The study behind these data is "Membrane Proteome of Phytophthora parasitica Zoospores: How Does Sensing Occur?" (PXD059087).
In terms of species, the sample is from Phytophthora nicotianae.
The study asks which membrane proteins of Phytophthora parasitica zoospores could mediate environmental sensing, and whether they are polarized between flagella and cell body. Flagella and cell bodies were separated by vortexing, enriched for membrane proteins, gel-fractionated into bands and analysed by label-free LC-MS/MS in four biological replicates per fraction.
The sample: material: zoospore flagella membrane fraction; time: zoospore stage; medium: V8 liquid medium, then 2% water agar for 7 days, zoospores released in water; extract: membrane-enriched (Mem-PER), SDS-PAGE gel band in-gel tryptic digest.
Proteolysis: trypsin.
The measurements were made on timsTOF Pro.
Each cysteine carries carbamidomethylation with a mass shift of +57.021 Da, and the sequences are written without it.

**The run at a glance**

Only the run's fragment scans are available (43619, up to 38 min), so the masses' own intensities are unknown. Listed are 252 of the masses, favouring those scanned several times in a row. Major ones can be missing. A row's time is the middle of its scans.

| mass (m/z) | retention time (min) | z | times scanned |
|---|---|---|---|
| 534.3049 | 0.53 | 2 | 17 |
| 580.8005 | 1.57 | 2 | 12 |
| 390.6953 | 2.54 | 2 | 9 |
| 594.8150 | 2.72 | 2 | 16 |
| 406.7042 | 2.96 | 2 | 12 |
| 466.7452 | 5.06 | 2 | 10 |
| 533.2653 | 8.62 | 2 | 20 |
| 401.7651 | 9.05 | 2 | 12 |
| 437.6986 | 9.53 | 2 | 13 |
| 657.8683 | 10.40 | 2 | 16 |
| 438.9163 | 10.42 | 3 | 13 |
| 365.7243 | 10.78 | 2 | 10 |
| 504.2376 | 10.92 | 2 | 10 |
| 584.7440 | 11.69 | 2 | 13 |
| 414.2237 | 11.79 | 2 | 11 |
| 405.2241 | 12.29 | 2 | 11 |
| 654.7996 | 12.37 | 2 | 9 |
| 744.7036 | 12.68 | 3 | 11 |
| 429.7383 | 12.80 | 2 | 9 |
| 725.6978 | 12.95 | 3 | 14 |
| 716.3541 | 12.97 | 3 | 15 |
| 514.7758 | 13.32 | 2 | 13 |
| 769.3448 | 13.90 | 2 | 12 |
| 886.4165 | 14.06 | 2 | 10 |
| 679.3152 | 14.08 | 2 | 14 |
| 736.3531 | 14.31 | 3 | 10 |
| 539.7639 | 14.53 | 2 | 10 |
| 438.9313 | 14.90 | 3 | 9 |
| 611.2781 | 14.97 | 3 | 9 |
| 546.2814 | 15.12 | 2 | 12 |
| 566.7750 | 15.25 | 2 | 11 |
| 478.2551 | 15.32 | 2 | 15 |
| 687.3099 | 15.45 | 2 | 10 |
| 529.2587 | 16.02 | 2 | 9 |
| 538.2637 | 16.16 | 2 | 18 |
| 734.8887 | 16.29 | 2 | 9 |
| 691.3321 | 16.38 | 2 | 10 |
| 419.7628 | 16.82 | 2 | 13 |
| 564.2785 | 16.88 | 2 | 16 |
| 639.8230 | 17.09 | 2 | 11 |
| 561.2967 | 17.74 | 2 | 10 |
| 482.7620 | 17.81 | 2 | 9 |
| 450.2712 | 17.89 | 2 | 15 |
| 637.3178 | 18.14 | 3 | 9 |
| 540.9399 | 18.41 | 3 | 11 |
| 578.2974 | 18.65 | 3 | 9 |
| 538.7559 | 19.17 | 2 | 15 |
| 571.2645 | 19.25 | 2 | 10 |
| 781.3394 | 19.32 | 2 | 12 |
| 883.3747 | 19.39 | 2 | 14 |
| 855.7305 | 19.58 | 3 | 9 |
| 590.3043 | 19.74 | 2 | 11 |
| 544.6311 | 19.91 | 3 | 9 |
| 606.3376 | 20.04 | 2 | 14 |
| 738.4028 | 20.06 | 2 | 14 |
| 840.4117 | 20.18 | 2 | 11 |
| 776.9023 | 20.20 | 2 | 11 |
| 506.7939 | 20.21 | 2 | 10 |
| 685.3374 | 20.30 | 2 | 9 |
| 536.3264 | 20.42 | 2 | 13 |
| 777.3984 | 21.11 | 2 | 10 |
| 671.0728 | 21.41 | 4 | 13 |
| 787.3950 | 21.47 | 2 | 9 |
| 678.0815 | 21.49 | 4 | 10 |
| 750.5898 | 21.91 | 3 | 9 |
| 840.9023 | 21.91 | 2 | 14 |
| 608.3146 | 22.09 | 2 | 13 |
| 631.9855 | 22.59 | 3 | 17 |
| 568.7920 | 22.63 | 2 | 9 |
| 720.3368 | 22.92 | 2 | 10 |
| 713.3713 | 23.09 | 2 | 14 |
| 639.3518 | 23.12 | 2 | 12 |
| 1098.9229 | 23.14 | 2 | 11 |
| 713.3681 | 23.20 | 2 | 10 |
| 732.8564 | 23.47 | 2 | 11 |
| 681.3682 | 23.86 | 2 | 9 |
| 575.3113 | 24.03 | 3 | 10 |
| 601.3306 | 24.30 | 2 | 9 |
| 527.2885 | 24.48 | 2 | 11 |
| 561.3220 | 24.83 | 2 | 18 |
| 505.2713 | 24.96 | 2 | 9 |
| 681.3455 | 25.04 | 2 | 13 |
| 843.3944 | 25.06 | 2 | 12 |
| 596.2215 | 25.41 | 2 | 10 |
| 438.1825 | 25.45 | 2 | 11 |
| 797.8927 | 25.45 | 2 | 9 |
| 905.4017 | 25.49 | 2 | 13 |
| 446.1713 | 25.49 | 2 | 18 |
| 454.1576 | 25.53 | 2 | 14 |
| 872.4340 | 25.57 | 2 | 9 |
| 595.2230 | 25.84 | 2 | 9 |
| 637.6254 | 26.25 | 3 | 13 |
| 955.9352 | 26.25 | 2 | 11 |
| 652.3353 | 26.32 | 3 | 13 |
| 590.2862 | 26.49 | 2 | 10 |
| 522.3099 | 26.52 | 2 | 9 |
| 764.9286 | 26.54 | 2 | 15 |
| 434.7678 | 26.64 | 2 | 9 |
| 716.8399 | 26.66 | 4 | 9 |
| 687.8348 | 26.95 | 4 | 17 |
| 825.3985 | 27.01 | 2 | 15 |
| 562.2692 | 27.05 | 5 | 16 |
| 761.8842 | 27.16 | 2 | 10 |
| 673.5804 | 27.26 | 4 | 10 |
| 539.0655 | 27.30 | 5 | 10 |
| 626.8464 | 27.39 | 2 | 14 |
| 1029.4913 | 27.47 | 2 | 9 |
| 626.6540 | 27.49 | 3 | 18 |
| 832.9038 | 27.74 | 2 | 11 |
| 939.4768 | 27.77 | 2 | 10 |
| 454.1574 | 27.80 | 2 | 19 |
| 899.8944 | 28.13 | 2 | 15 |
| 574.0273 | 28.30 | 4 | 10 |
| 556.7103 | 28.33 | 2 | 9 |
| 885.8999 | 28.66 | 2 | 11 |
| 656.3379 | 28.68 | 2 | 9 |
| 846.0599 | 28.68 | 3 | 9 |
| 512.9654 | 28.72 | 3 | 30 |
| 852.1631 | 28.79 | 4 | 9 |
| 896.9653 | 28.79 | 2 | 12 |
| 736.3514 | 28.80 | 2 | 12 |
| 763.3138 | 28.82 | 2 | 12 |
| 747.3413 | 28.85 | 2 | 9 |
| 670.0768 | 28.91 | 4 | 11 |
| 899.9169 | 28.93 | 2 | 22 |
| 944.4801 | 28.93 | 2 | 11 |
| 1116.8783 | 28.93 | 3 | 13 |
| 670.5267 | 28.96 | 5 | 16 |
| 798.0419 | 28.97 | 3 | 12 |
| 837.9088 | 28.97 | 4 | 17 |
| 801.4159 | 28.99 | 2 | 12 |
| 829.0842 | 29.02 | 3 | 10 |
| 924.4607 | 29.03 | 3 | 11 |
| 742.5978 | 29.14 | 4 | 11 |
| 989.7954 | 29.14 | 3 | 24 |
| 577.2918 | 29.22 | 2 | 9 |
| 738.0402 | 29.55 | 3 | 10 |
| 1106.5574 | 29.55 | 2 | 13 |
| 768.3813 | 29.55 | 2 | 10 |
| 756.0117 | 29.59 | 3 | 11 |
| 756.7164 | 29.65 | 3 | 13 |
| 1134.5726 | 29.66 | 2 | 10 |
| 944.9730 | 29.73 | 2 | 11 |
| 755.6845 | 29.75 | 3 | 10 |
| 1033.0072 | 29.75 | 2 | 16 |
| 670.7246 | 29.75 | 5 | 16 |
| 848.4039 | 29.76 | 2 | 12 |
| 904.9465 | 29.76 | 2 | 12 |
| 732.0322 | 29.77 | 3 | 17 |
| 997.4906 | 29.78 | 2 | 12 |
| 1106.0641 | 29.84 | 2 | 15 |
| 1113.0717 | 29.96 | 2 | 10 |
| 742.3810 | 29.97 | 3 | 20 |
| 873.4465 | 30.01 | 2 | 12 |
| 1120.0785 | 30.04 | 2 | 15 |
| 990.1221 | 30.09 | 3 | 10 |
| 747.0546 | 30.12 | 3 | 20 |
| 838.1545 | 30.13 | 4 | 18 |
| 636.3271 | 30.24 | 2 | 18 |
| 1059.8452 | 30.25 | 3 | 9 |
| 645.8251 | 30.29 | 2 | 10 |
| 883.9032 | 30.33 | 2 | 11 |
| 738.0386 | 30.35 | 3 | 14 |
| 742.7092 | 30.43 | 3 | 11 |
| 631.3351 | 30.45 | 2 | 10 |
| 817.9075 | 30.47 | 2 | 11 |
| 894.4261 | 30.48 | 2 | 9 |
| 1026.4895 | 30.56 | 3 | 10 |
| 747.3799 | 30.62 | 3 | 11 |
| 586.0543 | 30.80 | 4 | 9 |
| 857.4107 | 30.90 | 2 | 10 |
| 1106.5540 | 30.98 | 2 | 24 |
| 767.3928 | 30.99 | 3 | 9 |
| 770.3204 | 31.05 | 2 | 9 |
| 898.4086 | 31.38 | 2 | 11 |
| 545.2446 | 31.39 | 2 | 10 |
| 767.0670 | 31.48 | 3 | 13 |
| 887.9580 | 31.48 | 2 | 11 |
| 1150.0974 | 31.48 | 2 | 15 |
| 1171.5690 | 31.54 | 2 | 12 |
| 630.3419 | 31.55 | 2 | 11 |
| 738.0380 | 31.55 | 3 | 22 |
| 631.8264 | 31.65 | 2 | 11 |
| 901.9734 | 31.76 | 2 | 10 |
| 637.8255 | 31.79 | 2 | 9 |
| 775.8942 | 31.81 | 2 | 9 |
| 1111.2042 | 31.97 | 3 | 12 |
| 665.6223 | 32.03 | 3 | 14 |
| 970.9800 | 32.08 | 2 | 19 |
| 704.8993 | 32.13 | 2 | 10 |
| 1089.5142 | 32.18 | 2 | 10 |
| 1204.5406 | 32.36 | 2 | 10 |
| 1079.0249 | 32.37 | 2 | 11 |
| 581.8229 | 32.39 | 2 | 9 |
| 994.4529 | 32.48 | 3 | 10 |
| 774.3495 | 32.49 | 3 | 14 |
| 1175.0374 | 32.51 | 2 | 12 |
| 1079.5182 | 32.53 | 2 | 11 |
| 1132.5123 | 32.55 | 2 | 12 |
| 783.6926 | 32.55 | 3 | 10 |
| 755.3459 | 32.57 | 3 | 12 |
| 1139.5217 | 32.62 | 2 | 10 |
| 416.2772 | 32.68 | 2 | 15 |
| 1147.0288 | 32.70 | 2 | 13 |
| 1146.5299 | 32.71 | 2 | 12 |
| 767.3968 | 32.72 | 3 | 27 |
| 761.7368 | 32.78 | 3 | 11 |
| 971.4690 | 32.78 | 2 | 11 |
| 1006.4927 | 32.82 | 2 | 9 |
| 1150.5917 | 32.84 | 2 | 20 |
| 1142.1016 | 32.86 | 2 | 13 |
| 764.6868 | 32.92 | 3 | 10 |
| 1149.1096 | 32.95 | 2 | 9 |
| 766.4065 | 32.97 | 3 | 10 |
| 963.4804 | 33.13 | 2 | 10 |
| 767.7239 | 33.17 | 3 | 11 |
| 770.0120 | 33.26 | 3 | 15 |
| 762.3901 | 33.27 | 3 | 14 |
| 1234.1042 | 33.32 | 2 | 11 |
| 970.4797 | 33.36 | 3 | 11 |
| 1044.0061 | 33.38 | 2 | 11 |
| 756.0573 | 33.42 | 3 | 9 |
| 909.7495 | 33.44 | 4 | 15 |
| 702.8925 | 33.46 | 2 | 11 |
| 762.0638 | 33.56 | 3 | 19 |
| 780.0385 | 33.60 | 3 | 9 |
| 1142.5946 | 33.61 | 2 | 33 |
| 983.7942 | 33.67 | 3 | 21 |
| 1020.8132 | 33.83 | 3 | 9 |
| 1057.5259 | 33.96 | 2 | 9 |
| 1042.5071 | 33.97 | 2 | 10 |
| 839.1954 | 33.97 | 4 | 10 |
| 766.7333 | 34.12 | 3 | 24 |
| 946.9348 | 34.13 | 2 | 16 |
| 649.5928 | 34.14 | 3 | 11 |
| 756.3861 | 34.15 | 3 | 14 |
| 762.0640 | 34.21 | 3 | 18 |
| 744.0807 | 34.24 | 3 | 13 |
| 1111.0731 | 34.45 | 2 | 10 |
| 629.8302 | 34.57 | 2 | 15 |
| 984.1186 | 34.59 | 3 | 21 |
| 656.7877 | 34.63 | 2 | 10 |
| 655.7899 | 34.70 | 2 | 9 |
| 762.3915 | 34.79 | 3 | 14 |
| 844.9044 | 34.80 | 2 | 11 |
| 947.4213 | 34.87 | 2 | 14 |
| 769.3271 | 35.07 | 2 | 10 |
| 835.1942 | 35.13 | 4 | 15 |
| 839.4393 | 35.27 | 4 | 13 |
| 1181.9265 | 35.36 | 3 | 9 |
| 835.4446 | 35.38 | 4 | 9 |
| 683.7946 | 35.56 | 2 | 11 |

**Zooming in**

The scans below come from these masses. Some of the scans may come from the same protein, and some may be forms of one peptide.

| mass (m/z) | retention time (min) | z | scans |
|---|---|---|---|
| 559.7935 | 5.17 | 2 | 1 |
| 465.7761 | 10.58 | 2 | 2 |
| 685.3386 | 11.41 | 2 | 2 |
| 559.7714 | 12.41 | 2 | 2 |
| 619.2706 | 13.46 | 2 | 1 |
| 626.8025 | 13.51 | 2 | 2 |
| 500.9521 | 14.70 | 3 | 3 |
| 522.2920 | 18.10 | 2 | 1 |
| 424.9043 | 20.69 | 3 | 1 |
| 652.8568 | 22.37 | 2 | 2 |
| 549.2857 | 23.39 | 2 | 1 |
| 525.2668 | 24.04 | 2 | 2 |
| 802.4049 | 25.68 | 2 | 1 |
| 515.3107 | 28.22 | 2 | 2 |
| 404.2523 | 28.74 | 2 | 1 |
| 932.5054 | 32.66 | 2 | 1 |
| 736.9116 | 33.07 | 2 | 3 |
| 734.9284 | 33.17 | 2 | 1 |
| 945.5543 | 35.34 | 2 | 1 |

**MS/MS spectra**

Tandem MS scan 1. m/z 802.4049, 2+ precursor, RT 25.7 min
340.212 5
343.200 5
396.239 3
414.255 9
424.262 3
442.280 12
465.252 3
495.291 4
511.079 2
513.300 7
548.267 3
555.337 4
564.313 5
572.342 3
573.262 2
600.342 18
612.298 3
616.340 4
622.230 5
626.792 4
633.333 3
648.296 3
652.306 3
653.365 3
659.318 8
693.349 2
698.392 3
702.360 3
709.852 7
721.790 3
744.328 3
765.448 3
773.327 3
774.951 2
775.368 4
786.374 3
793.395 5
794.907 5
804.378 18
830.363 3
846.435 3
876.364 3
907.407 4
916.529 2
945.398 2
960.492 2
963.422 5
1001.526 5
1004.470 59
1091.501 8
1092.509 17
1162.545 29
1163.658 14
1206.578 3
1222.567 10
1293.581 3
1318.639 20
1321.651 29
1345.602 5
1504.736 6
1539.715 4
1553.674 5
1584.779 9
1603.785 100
Peak labels: y6 548.267, y9 907.407, y10 1004.470, y11 1091.501, y12 1162.545, y14 1318.639, y16 1504.736, b4 343.200, b6 513.300, b7 600.342, y12-NH3++ 573.262, b5-H2O 424.262, b6-H2O 495.291, a7 572.342, precursor-H2O++ 793.395
Leading candidate: VSVGVASPPDFGSAGEK (99%)
Source protein: Xaa-Pro dipeptidyl-peptidase C-terminal domain-containing protein (AM588_10001693, A0A0W8CVK5)

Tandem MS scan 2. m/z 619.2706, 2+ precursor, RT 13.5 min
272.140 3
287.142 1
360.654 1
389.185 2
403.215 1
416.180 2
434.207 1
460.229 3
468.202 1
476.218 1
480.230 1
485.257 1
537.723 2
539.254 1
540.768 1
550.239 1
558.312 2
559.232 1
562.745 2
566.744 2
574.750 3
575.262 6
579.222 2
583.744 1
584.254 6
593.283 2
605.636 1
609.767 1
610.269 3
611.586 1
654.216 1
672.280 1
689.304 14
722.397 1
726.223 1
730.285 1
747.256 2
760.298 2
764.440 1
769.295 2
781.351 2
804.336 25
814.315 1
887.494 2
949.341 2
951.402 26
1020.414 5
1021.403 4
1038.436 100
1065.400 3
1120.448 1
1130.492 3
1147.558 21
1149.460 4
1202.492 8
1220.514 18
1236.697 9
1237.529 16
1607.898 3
Peak labels: y3 403.215, y4 460.229, y6 689.304, y7 804.336, y8 951.402, y9 1038.436, y10++ 583.744, b4 434.207, y6-NH3 672.280, y9-H2O 1020.414, y9-NH3 1021.403, y10-NH3 1149.460, y10-H2O++ 574.750, b7-H2O 760.298, b9-NH3 949.341, precursor-H2O++ 610.269, precursor 1237.529
Leading candidate: AQSFDDNGMPR (95%)
Source protein: Stomatin protein (AM587_10008372, W2MCM2)

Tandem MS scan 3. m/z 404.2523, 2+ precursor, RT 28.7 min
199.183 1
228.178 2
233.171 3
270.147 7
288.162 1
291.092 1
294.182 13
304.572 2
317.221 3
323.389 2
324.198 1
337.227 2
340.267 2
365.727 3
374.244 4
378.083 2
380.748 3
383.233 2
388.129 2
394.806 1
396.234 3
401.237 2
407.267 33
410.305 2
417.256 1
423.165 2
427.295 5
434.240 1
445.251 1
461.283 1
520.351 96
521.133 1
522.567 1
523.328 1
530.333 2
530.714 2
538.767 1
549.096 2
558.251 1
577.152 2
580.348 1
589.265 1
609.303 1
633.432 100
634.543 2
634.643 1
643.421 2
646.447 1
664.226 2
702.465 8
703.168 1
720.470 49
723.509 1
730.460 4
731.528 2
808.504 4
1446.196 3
Peak labels: y2 294.182, y3 407.267, y4 520.351, y5 633.432, y5++ 317.221, y6 720.470, b4 401.237, b3-H2O 270.147, b4-H2O 383.233, internal-LLF 374.244, internal-SILL 427.295
Leading candidate: SSILLFK (99%)
Source protein: Xaa-Pro dipeptidyl-peptidase C-terminal domain-containing protein (AM588_10001693, A0A0W8CVK5)

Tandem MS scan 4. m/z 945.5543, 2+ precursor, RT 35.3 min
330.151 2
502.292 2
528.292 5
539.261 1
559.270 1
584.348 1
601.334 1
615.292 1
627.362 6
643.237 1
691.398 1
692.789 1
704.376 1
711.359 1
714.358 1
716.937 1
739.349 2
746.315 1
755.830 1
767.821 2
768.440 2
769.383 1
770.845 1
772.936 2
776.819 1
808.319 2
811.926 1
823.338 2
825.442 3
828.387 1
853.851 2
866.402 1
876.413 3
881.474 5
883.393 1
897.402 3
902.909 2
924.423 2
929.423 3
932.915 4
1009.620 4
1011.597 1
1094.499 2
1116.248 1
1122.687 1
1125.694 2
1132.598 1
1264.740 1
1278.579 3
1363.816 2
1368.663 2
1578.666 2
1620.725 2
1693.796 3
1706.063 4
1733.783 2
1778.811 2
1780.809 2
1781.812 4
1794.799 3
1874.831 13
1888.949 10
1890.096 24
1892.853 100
Peak labels: y4 528.292, y5 627.362, y9 1009.620, y10 1122.687, y13++ 716.937, b8 881.474, precursor 1890.096
Leading candidate: LQDTPVNIGVLIVPQQR (90%)
Source protein: Stomatin protein (AM587_10008372, W2MCM2)

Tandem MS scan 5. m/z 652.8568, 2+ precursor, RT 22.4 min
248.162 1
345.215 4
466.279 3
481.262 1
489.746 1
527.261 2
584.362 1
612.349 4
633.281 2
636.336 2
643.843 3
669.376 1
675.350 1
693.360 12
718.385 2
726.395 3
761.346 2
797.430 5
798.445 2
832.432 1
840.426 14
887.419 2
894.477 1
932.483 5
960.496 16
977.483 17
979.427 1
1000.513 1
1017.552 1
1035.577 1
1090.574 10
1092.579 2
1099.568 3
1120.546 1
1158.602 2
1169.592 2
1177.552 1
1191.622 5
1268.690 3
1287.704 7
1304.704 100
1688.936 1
Peak labels: y2 248.162, y3 345.215, y6 636.336, y7 693.360, y8 840.426, y9 977.483, y10 1090.574, y11 1191.622, b5 612.349, b6 669.376, b7 726.395, b8 797.430, b9 960.496, b11 1158.602, y7-H2O 675.350, a5 584.362, precursor-H2O++ 643.843, precursor 1304.704
Leading candidate: LTIHFGGAYPTK (99%)
Source protein: Xaa-Pro dipeptidyl-peptidase C-terminal domain-containing protein (AM588_10001693, A0A0W8CVK5)

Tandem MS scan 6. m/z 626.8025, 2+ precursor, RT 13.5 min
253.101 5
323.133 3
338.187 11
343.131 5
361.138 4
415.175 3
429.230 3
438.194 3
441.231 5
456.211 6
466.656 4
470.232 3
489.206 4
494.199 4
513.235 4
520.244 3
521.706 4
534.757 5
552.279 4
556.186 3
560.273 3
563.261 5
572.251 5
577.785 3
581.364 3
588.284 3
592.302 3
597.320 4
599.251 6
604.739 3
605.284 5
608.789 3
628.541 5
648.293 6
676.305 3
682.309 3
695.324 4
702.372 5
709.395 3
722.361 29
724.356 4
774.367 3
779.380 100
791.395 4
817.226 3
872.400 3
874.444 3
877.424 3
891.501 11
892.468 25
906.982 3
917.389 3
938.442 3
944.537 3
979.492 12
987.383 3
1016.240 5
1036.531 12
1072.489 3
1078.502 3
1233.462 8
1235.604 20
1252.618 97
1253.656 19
Peak labels: no assignments
Leading candidate: not identified

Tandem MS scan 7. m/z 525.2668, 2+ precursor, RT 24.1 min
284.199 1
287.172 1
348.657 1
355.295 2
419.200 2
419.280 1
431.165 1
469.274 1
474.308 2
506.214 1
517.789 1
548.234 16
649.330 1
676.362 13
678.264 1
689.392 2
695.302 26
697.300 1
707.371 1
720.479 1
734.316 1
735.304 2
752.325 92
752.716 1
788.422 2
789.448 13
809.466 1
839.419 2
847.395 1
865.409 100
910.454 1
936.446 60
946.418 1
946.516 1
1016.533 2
Peak labels: y4 548.234, y5 695.302, y6 752.325, y7 865.409, y8 936.446, y6-H2O 734.316, y6-NH3 735.304, y7-H2O 847.395
Leading candidate: IALGFEEDR (99%)
Source protein: Dolichyl-diphosphooligosaccharide--protein glycosyltransferase subunit 1 (L914_15961, W2MMB2)

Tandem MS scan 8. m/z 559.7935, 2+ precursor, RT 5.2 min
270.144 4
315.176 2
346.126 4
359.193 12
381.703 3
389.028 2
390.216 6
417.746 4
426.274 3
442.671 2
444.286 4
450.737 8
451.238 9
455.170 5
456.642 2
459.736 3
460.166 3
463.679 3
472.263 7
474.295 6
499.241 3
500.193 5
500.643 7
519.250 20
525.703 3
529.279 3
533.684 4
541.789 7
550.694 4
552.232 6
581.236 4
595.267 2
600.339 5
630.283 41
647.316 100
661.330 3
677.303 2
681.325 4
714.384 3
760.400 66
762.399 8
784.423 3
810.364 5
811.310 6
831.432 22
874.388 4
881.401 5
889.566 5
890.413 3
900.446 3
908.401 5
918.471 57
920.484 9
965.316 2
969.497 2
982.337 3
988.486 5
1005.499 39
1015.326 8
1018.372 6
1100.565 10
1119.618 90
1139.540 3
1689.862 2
Peak labels: y4 390.216, y5 519.250, y6 647.316, y7 760.400, y8 831.432, y9 918.471, y9++ 459.736, y10 1005.499, b4 359.193, b6 600.339, y6-NH3 630.283, y9-H2O 900.446, y9-H2O++ 450.737, y10-NH3 988.486, b3-H2O 270.144
Leading candidate: LSSAIQETGGR (99%)
Source protein: Stomatin protein (AM587_10008372, W2MCM2)

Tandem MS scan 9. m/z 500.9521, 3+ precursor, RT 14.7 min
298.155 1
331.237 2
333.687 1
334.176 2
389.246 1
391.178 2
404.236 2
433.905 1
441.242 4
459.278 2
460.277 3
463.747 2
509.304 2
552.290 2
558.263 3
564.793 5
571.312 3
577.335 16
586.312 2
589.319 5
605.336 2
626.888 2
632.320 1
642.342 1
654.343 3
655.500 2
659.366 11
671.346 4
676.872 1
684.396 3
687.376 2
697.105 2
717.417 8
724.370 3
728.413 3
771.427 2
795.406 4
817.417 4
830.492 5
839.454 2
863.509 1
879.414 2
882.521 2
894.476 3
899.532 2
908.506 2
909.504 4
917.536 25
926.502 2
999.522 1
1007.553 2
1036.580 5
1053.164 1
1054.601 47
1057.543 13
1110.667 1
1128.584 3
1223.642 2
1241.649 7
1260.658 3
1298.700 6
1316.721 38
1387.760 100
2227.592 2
Peak labels: y3 331.237, y4 460.277, y5 589.319, y6 717.417, y7 830.492, y8 917.536, y9 1054.601, y10++ 577.335, y11 1316.721, y12 1387.760, b6 671.346, b11 1241.649, y5-H2O 571.312, y8-H2O 899.532, y9-H2O 1036.580, y11-H2O 1298.700, b11-H2O 1223.642, internal-AYV 334.176
Leading candidate: IAYVHSLKEEAIK (99%)
Source protein: Stomatin protein (AM587_10008372, W2MCM2)

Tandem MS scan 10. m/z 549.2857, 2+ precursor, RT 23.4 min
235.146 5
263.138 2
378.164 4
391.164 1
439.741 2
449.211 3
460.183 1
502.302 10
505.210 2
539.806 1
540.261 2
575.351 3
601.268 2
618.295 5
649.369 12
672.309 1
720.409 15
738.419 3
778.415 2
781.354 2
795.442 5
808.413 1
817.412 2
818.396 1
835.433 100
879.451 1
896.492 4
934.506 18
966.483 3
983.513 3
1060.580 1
Peak labels: y5 502.302, y6 649.369, y7 720.409, y8 835.433, y9 934.506, b2 263.138, b3 378.164, b4 449.211, y8-H2O 817.412, y8-NH3 818.396, a2 235.146, internal-DAFG 391.164
Leading candidate: YVDAFGNIAK (99%)
Source protein: Stomatin protein (AM587_10008372, W2MCM2)
Further peaks fit a co-eluting peptide: LSTGYSILSR (2+), giving y5 575.351, y6 738.419, y7 795.442, y8 896.492

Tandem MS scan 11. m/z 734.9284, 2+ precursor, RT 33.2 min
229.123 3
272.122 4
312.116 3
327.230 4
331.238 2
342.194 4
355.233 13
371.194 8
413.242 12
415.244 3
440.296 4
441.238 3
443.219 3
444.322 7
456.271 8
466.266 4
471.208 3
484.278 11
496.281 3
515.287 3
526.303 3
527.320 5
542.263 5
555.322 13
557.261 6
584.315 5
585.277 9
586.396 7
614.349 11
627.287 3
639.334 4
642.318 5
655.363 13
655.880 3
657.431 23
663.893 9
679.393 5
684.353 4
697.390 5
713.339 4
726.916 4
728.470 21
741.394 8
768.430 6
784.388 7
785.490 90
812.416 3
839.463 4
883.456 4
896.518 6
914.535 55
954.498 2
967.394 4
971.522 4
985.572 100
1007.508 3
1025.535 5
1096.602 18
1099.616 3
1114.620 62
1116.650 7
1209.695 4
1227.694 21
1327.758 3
Peak labels: y3 331.238, y4 444.322, y6 586.396, y7 657.431, y8 728.470, y9 785.490, y10 914.535, y11 985.572, y12 1114.620, y13 1227.694, y13++ 614.349, y14++ 663.893, b4 355.233, b5 484.278, b6 555.322, b7 684.353, b9 812.416, b10 883.456, b11 954.498, b12 1025.535, y10-H2O 896.518, y12-H2O 1096.602, y13-H2O 1209.695, y14-NH3++ 655.363, b5-H2O 466.266, b12-H2O 1007.508, a6 527.320, internal-AVLE 413.242, internal-LEAE 443.219
Leading candidate: AAVLEAEGAAAAILAK (99%)
Source protein: Stomatin protein (AM587_10008372, W2MCM2)

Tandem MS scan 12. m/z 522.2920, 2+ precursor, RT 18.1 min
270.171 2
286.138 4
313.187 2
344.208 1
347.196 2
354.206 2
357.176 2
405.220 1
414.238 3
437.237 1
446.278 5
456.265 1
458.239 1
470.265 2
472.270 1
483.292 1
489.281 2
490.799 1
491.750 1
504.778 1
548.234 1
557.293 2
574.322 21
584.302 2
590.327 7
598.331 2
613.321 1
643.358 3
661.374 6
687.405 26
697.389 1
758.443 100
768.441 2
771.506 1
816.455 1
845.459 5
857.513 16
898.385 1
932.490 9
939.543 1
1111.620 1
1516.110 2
Peak labels: y3 347.196, y5 574.322, y6 687.405, y6++ 344.208, y7 758.443, y8 857.513, b3 286.138, b4 357.176, b5 470.265, b6 598.331, b7 697.389, y5-NH3 557.293, y9-NH3++ 456.265, internal-ALQ 313.187
Leading candidate: DAVALQVAEK (99%)
Source protein: Stomatin protein (AM587_10008372, W2MCM2)

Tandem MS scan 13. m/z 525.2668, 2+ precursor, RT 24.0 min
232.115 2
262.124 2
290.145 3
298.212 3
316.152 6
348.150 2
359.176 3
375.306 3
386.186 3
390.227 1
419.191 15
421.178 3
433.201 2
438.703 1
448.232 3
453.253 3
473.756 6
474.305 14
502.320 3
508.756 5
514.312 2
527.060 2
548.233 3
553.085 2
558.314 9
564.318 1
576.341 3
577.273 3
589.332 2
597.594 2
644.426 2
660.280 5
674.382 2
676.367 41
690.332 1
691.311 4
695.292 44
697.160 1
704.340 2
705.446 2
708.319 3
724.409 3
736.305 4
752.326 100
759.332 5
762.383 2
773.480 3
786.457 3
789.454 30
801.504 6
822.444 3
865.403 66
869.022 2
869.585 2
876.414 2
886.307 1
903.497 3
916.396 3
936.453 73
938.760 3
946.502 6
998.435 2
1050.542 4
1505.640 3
Same precursor as scan 7 and at about the same time. Shared peaks include scan 7's y4, y5, y6, y7 and y8.
Peak labels: y2 290.145, y3 419.191, y4 548.233, y5 695.292, y5++ 348.150, y6 752.326, y7 865.403, y7++ 433.201, y8 936.453, b3 298.212
Leading candidate: IALGFEEDR (99%)
Source protein: Dolichyl-diphosphooligosaccharide--protein glycosyltransferase subunit 1 (L914_15961, W2MMB2)

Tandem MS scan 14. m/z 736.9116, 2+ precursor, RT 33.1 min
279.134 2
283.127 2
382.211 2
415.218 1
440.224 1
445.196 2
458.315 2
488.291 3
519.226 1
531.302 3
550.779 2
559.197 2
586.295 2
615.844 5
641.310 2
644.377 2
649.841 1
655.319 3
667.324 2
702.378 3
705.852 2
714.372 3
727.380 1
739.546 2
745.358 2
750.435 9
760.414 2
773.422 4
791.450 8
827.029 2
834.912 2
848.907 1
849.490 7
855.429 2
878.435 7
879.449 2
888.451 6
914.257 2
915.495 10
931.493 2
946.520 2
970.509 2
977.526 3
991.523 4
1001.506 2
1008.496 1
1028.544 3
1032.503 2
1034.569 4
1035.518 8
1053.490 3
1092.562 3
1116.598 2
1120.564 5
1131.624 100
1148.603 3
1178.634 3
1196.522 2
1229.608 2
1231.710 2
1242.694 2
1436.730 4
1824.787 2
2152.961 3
Peak labels: y4 458.315, y7 849.490, y8 977.526, y9 1034.569, y10 1131.624, y11++ 615.844, internal-VPGQ 382.211
Leading candidate: EIVPGQVYEAVLR (98%)
Source protein: Xaa-Pro dipeptidyl-peptidase C-terminal domain-containing protein (AM588_10001693, A0A0W8CVK5)

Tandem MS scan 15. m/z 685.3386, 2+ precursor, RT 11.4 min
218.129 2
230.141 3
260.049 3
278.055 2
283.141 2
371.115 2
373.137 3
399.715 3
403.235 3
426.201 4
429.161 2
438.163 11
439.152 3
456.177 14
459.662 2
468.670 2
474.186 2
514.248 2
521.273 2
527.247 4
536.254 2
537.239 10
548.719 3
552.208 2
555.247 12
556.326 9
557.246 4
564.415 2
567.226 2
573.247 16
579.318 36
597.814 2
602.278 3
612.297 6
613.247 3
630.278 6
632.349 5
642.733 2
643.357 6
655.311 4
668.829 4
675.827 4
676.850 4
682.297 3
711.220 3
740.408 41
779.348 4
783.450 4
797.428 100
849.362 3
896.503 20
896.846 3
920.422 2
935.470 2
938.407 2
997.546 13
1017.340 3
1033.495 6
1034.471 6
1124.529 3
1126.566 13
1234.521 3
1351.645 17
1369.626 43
Peak labels: y6 556.326, y7 643.357, y8 740.408, y9 797.428, y10 896.503, y11 997.546, b3 373.137, b4 474.186, b5 573.247, b6 630.278, b12 1124.529, y13-NH3++ 612.297, b4-H2O 456.177, b5-H2O 555.247, b6-NH3 613.247, a6 602.278
Leading candidate: ENETVGPSGPGVAR (99%)
Source protein: Sm protein B (L914_05188, W2H730)

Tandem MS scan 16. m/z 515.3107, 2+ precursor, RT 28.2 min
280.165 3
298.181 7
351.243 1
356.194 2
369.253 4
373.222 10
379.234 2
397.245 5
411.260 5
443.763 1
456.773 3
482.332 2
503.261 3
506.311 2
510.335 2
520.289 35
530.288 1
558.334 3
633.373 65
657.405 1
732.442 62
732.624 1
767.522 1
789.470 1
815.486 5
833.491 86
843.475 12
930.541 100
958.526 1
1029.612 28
Peak labels: y3 373.222, y4 520.289, y5 633.373, y6 732.442, y7 833.491, y8 930.541, b3 298.181, b4 397.245, b5 510.335, b6 657.405, y3-NH3 356.194, y4-NH3 503.261, y7-H2O 815.486, y8-H2O++ 456.773, b3-H2O 280.165, b4-H2O 379.234, a4 369.253, a5 482.332, precursor-H2O++ 506.311, precursor 1029.612, internal-PTVL 411.260, internal-PTVLF 558.334
Leading candidate: VPTVLFPTR (99%)
Source protein: Xaa-Pro dipeptidyl-peptidase C-terminal domain-containing protein (AM588_10001693, A0A0W8CVK5)

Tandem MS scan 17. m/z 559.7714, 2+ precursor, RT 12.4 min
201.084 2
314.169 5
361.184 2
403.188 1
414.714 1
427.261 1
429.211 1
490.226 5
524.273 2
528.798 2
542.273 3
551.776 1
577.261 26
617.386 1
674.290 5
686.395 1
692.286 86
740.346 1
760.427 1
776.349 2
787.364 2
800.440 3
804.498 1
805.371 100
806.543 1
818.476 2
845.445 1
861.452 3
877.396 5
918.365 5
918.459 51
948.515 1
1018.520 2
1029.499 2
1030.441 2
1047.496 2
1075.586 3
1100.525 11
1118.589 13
Peak labels: y3 361.184, y4 490.226, y5 577.261, y6 692.286, y7 805.371, y7++ 403.188, y8 918.459, y9 1047.496, b2 201.084, b3 314.169, b4 427.261, b5 542.273, y7-H2O 787.364, y9-H2O 1029.499, b5-H2O 524.273, b7-H2O 740.346
Leading candidate: AEILDSEGER (99%)
Source protein: Stomatin protein (AM587_10008372, W2MCM2)

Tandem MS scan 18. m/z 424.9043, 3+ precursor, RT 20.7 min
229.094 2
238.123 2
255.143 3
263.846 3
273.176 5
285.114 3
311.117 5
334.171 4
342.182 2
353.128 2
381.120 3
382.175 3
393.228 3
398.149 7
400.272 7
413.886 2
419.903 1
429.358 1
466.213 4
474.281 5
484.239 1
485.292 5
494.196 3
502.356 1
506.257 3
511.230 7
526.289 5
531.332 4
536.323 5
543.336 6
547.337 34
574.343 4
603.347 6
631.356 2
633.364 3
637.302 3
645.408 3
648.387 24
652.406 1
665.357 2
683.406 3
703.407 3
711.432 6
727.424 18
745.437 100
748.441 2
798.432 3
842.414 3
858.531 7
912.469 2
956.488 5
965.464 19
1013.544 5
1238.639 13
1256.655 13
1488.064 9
Peak labels: y3 400.272, y4 547.337, y5 648.387, y6 745.437, y7 858.531, y2-NH3 255.143, y5-NH3 631.356, y6-H2O 727.424, b3-NH3 398.149, b4-NH3 511.230, internal-NN 229.094, internal-NNI 342.182
Leading candidate: WNNIPTFKPR (99%)
Source protein: Xaa-Pro dipeptidyl-peptidase C-terminal domain-containing protein (AM588_10001693, A0A0W8CVK5)

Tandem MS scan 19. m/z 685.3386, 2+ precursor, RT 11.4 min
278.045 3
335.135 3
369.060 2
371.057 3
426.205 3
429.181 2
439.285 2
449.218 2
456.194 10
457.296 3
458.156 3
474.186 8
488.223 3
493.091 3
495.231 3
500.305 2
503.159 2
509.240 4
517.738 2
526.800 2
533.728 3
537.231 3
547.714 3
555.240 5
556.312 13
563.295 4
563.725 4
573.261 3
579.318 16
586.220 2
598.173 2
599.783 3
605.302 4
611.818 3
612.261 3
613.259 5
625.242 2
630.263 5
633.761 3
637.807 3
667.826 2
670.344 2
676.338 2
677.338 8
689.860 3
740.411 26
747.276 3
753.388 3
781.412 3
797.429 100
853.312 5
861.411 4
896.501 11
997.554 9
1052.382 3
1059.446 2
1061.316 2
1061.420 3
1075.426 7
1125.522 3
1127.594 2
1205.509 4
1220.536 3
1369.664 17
The same precursor as scan 15 and at about the same time. The peaks in common include scan 15's b4, b5, b6, y6, y8, y9, y10 and y11.
Peak labels: y6 556.312, y8 740.411, y9 797.429, y10 896.501, y11 997.554, b4 474.186, b5 573.261, b6 630.263, y13-H2O++ 611.818, b5-H2O 555.240, b6-H2O 612.261, b6-NH3 613.259, precursor-H2O++ 676.338
Leading candidate: ENETVGPSGPGVAR (90%)
Source protein: Sm protein B (L914_05188, W2H730)

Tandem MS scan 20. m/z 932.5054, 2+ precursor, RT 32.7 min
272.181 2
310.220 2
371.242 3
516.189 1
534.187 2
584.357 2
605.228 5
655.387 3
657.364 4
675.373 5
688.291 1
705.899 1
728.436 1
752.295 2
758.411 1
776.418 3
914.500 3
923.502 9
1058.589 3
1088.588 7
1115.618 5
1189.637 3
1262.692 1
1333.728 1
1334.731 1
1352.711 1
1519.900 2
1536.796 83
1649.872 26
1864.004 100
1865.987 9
Peak labels: y3 371.242, y5 584.357, y6 655.387, y10 1088.588, y11 1189.637, y12 1352.711, y14 1536.796, y15 1649.872, b6 675.373, b7 776.418, b6-H2O 657.364, b7-H2O 758.411, b9-H2O 914.500, precursor-H2O++ 923.502, precursor 1864.004
Leading candidate: LTLPSYTGVYNANVVPR (99%)
Source protein: Xaa-Pro dipeptidyl-peptidase C-terminal domain-containing protein (AM588_10001693, A0A0W8CVK5)

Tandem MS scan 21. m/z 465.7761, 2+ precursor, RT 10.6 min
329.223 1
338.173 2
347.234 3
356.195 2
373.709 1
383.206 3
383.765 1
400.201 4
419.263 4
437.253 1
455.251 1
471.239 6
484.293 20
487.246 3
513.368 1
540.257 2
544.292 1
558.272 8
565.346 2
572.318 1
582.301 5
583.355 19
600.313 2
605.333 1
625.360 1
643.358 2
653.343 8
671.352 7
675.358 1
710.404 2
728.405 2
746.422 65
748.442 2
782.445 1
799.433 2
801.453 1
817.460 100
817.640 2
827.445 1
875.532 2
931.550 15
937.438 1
Compared with scan 9, this peptide measures about 570.30 Da lighter. Recurring here: scan 9's b6. Moved by the same mass: that scan's y8 to 347.234 (y3 here), y9 to 484.293 (y4 here), y11 to 746.422 (y6 here), y12 to 817.460 (y7 here).
Peak labels: y3 347.234, y4 484.293, y5 583.355, y6 746.422, y6++ 373.709, y7 817.460, b6 671.352, y3-H2O 329.223, y5-H2O 565.346, y6-H2O 728.405, y7-H2O 799.433, b6-H2O 653.343, a6 643.358, internal-YVH 400.201, internal-VHSL 437.253, internal-AYVH 471.239
Leading candidate: IAYVHSLK (99%)
Source protein: Stomatin protein (AM587_10008372, W2MCM2)

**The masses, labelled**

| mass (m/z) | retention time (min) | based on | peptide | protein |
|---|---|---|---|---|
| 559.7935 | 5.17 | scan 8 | LSSAIQETGGR | Stomatin protein (W2MCM2) |
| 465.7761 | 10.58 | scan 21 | IAYVHSLK | Stomatin protein (W2MCM2) |
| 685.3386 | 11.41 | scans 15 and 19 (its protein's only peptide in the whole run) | ENETVGPSGPGVAR | Sm protein B (W2H730) (rests on one peptide) |
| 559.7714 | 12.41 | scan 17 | AEILDSEGER | Stomatin protein (W2MCM2) |
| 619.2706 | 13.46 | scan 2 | AQSFDDNGMPR | Stomatin protein (W2MCM2) |
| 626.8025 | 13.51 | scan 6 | unknown | - |
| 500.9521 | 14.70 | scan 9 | IAYVHSLKEEAIK | Stomatin protein (W2MCM2) |
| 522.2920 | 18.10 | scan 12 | DAVALQVAEK | Stomatin protein (W2MCM2) |
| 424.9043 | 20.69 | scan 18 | WNNIPTFKPR | Xaa-Pro dipeptidyl-peptidase C-terminal domain-containing protein (A0A0W8CVK5) |
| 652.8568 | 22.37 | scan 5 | LTIHFGGAYPTK | Xaa-Pro dipeptidyl-peptidase C-terminal domain-containing protein (A0A0W8CVK5) |
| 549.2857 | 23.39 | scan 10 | YVDAFGNIAK | Stomatin protein (W2MCM2) |
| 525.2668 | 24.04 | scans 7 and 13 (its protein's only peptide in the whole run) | IALGFEEDR | Dolichyl-diphosphooligosaccharide--protein glycosyltransferase subunit 1 (W2MMB2) (rests on one peptide) |
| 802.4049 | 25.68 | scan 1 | VSVGVASPPDFGSAGEK | Xaa-Pro dipeptidyl-peptidase C-terminal domain-containing protein (A0A0W8CVK5) |
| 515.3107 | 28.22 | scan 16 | VPTVLFPTR | Xaa-Pro dipeptidyl-peptidase C-terminal domain-containing protein (A0A0W8CVK5) |
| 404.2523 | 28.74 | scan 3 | SSILLFK | Xaa-Pro dipeptidyl-peptidase C-terminal domain-containing protein (A0A0W8CVK5) |
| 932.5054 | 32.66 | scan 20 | LTLPSYTGVYNANVVPR | Xaa-Pro dipeptidyl-peptidase C-terminal domain-containing protein (A0A0W8CVK5) |
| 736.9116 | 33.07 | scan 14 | EIVPGQVYEAVLR | Xaa-Pro dipeptidyl-peptidase C-terminal domain-containing protein (A0A0W8CVK5) |
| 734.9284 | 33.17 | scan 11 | AAVLEAEGAAAAILAK | Stomatin protein (W2MCM2) |
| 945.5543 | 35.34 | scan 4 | LQDTPVNIGVLIVPQQR | Stomatin protein (W2MCM2) |

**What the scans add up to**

- Scans 1, 3, 5, 14, 16, 18 and 20: 7 peptides of Xaa-Pro dipeptidyl-peptidase C-terminal domain-containing protein (AM588_10001693, A0A0W8CVK5). These scans cover residues 107-115, 266-275, 362-368, 626-638, 654-670 and 675-703 of its 740 residues.
- Scans 2, 4, 8, 9, 10, 11, 12, 17 and 21: 9 peptides of Stomatin protein (AM587_10008372, W2MCM2). These scans cover residues 46-73, 101-113, 230-239, 252-267 and 278-308 of its 376 residues.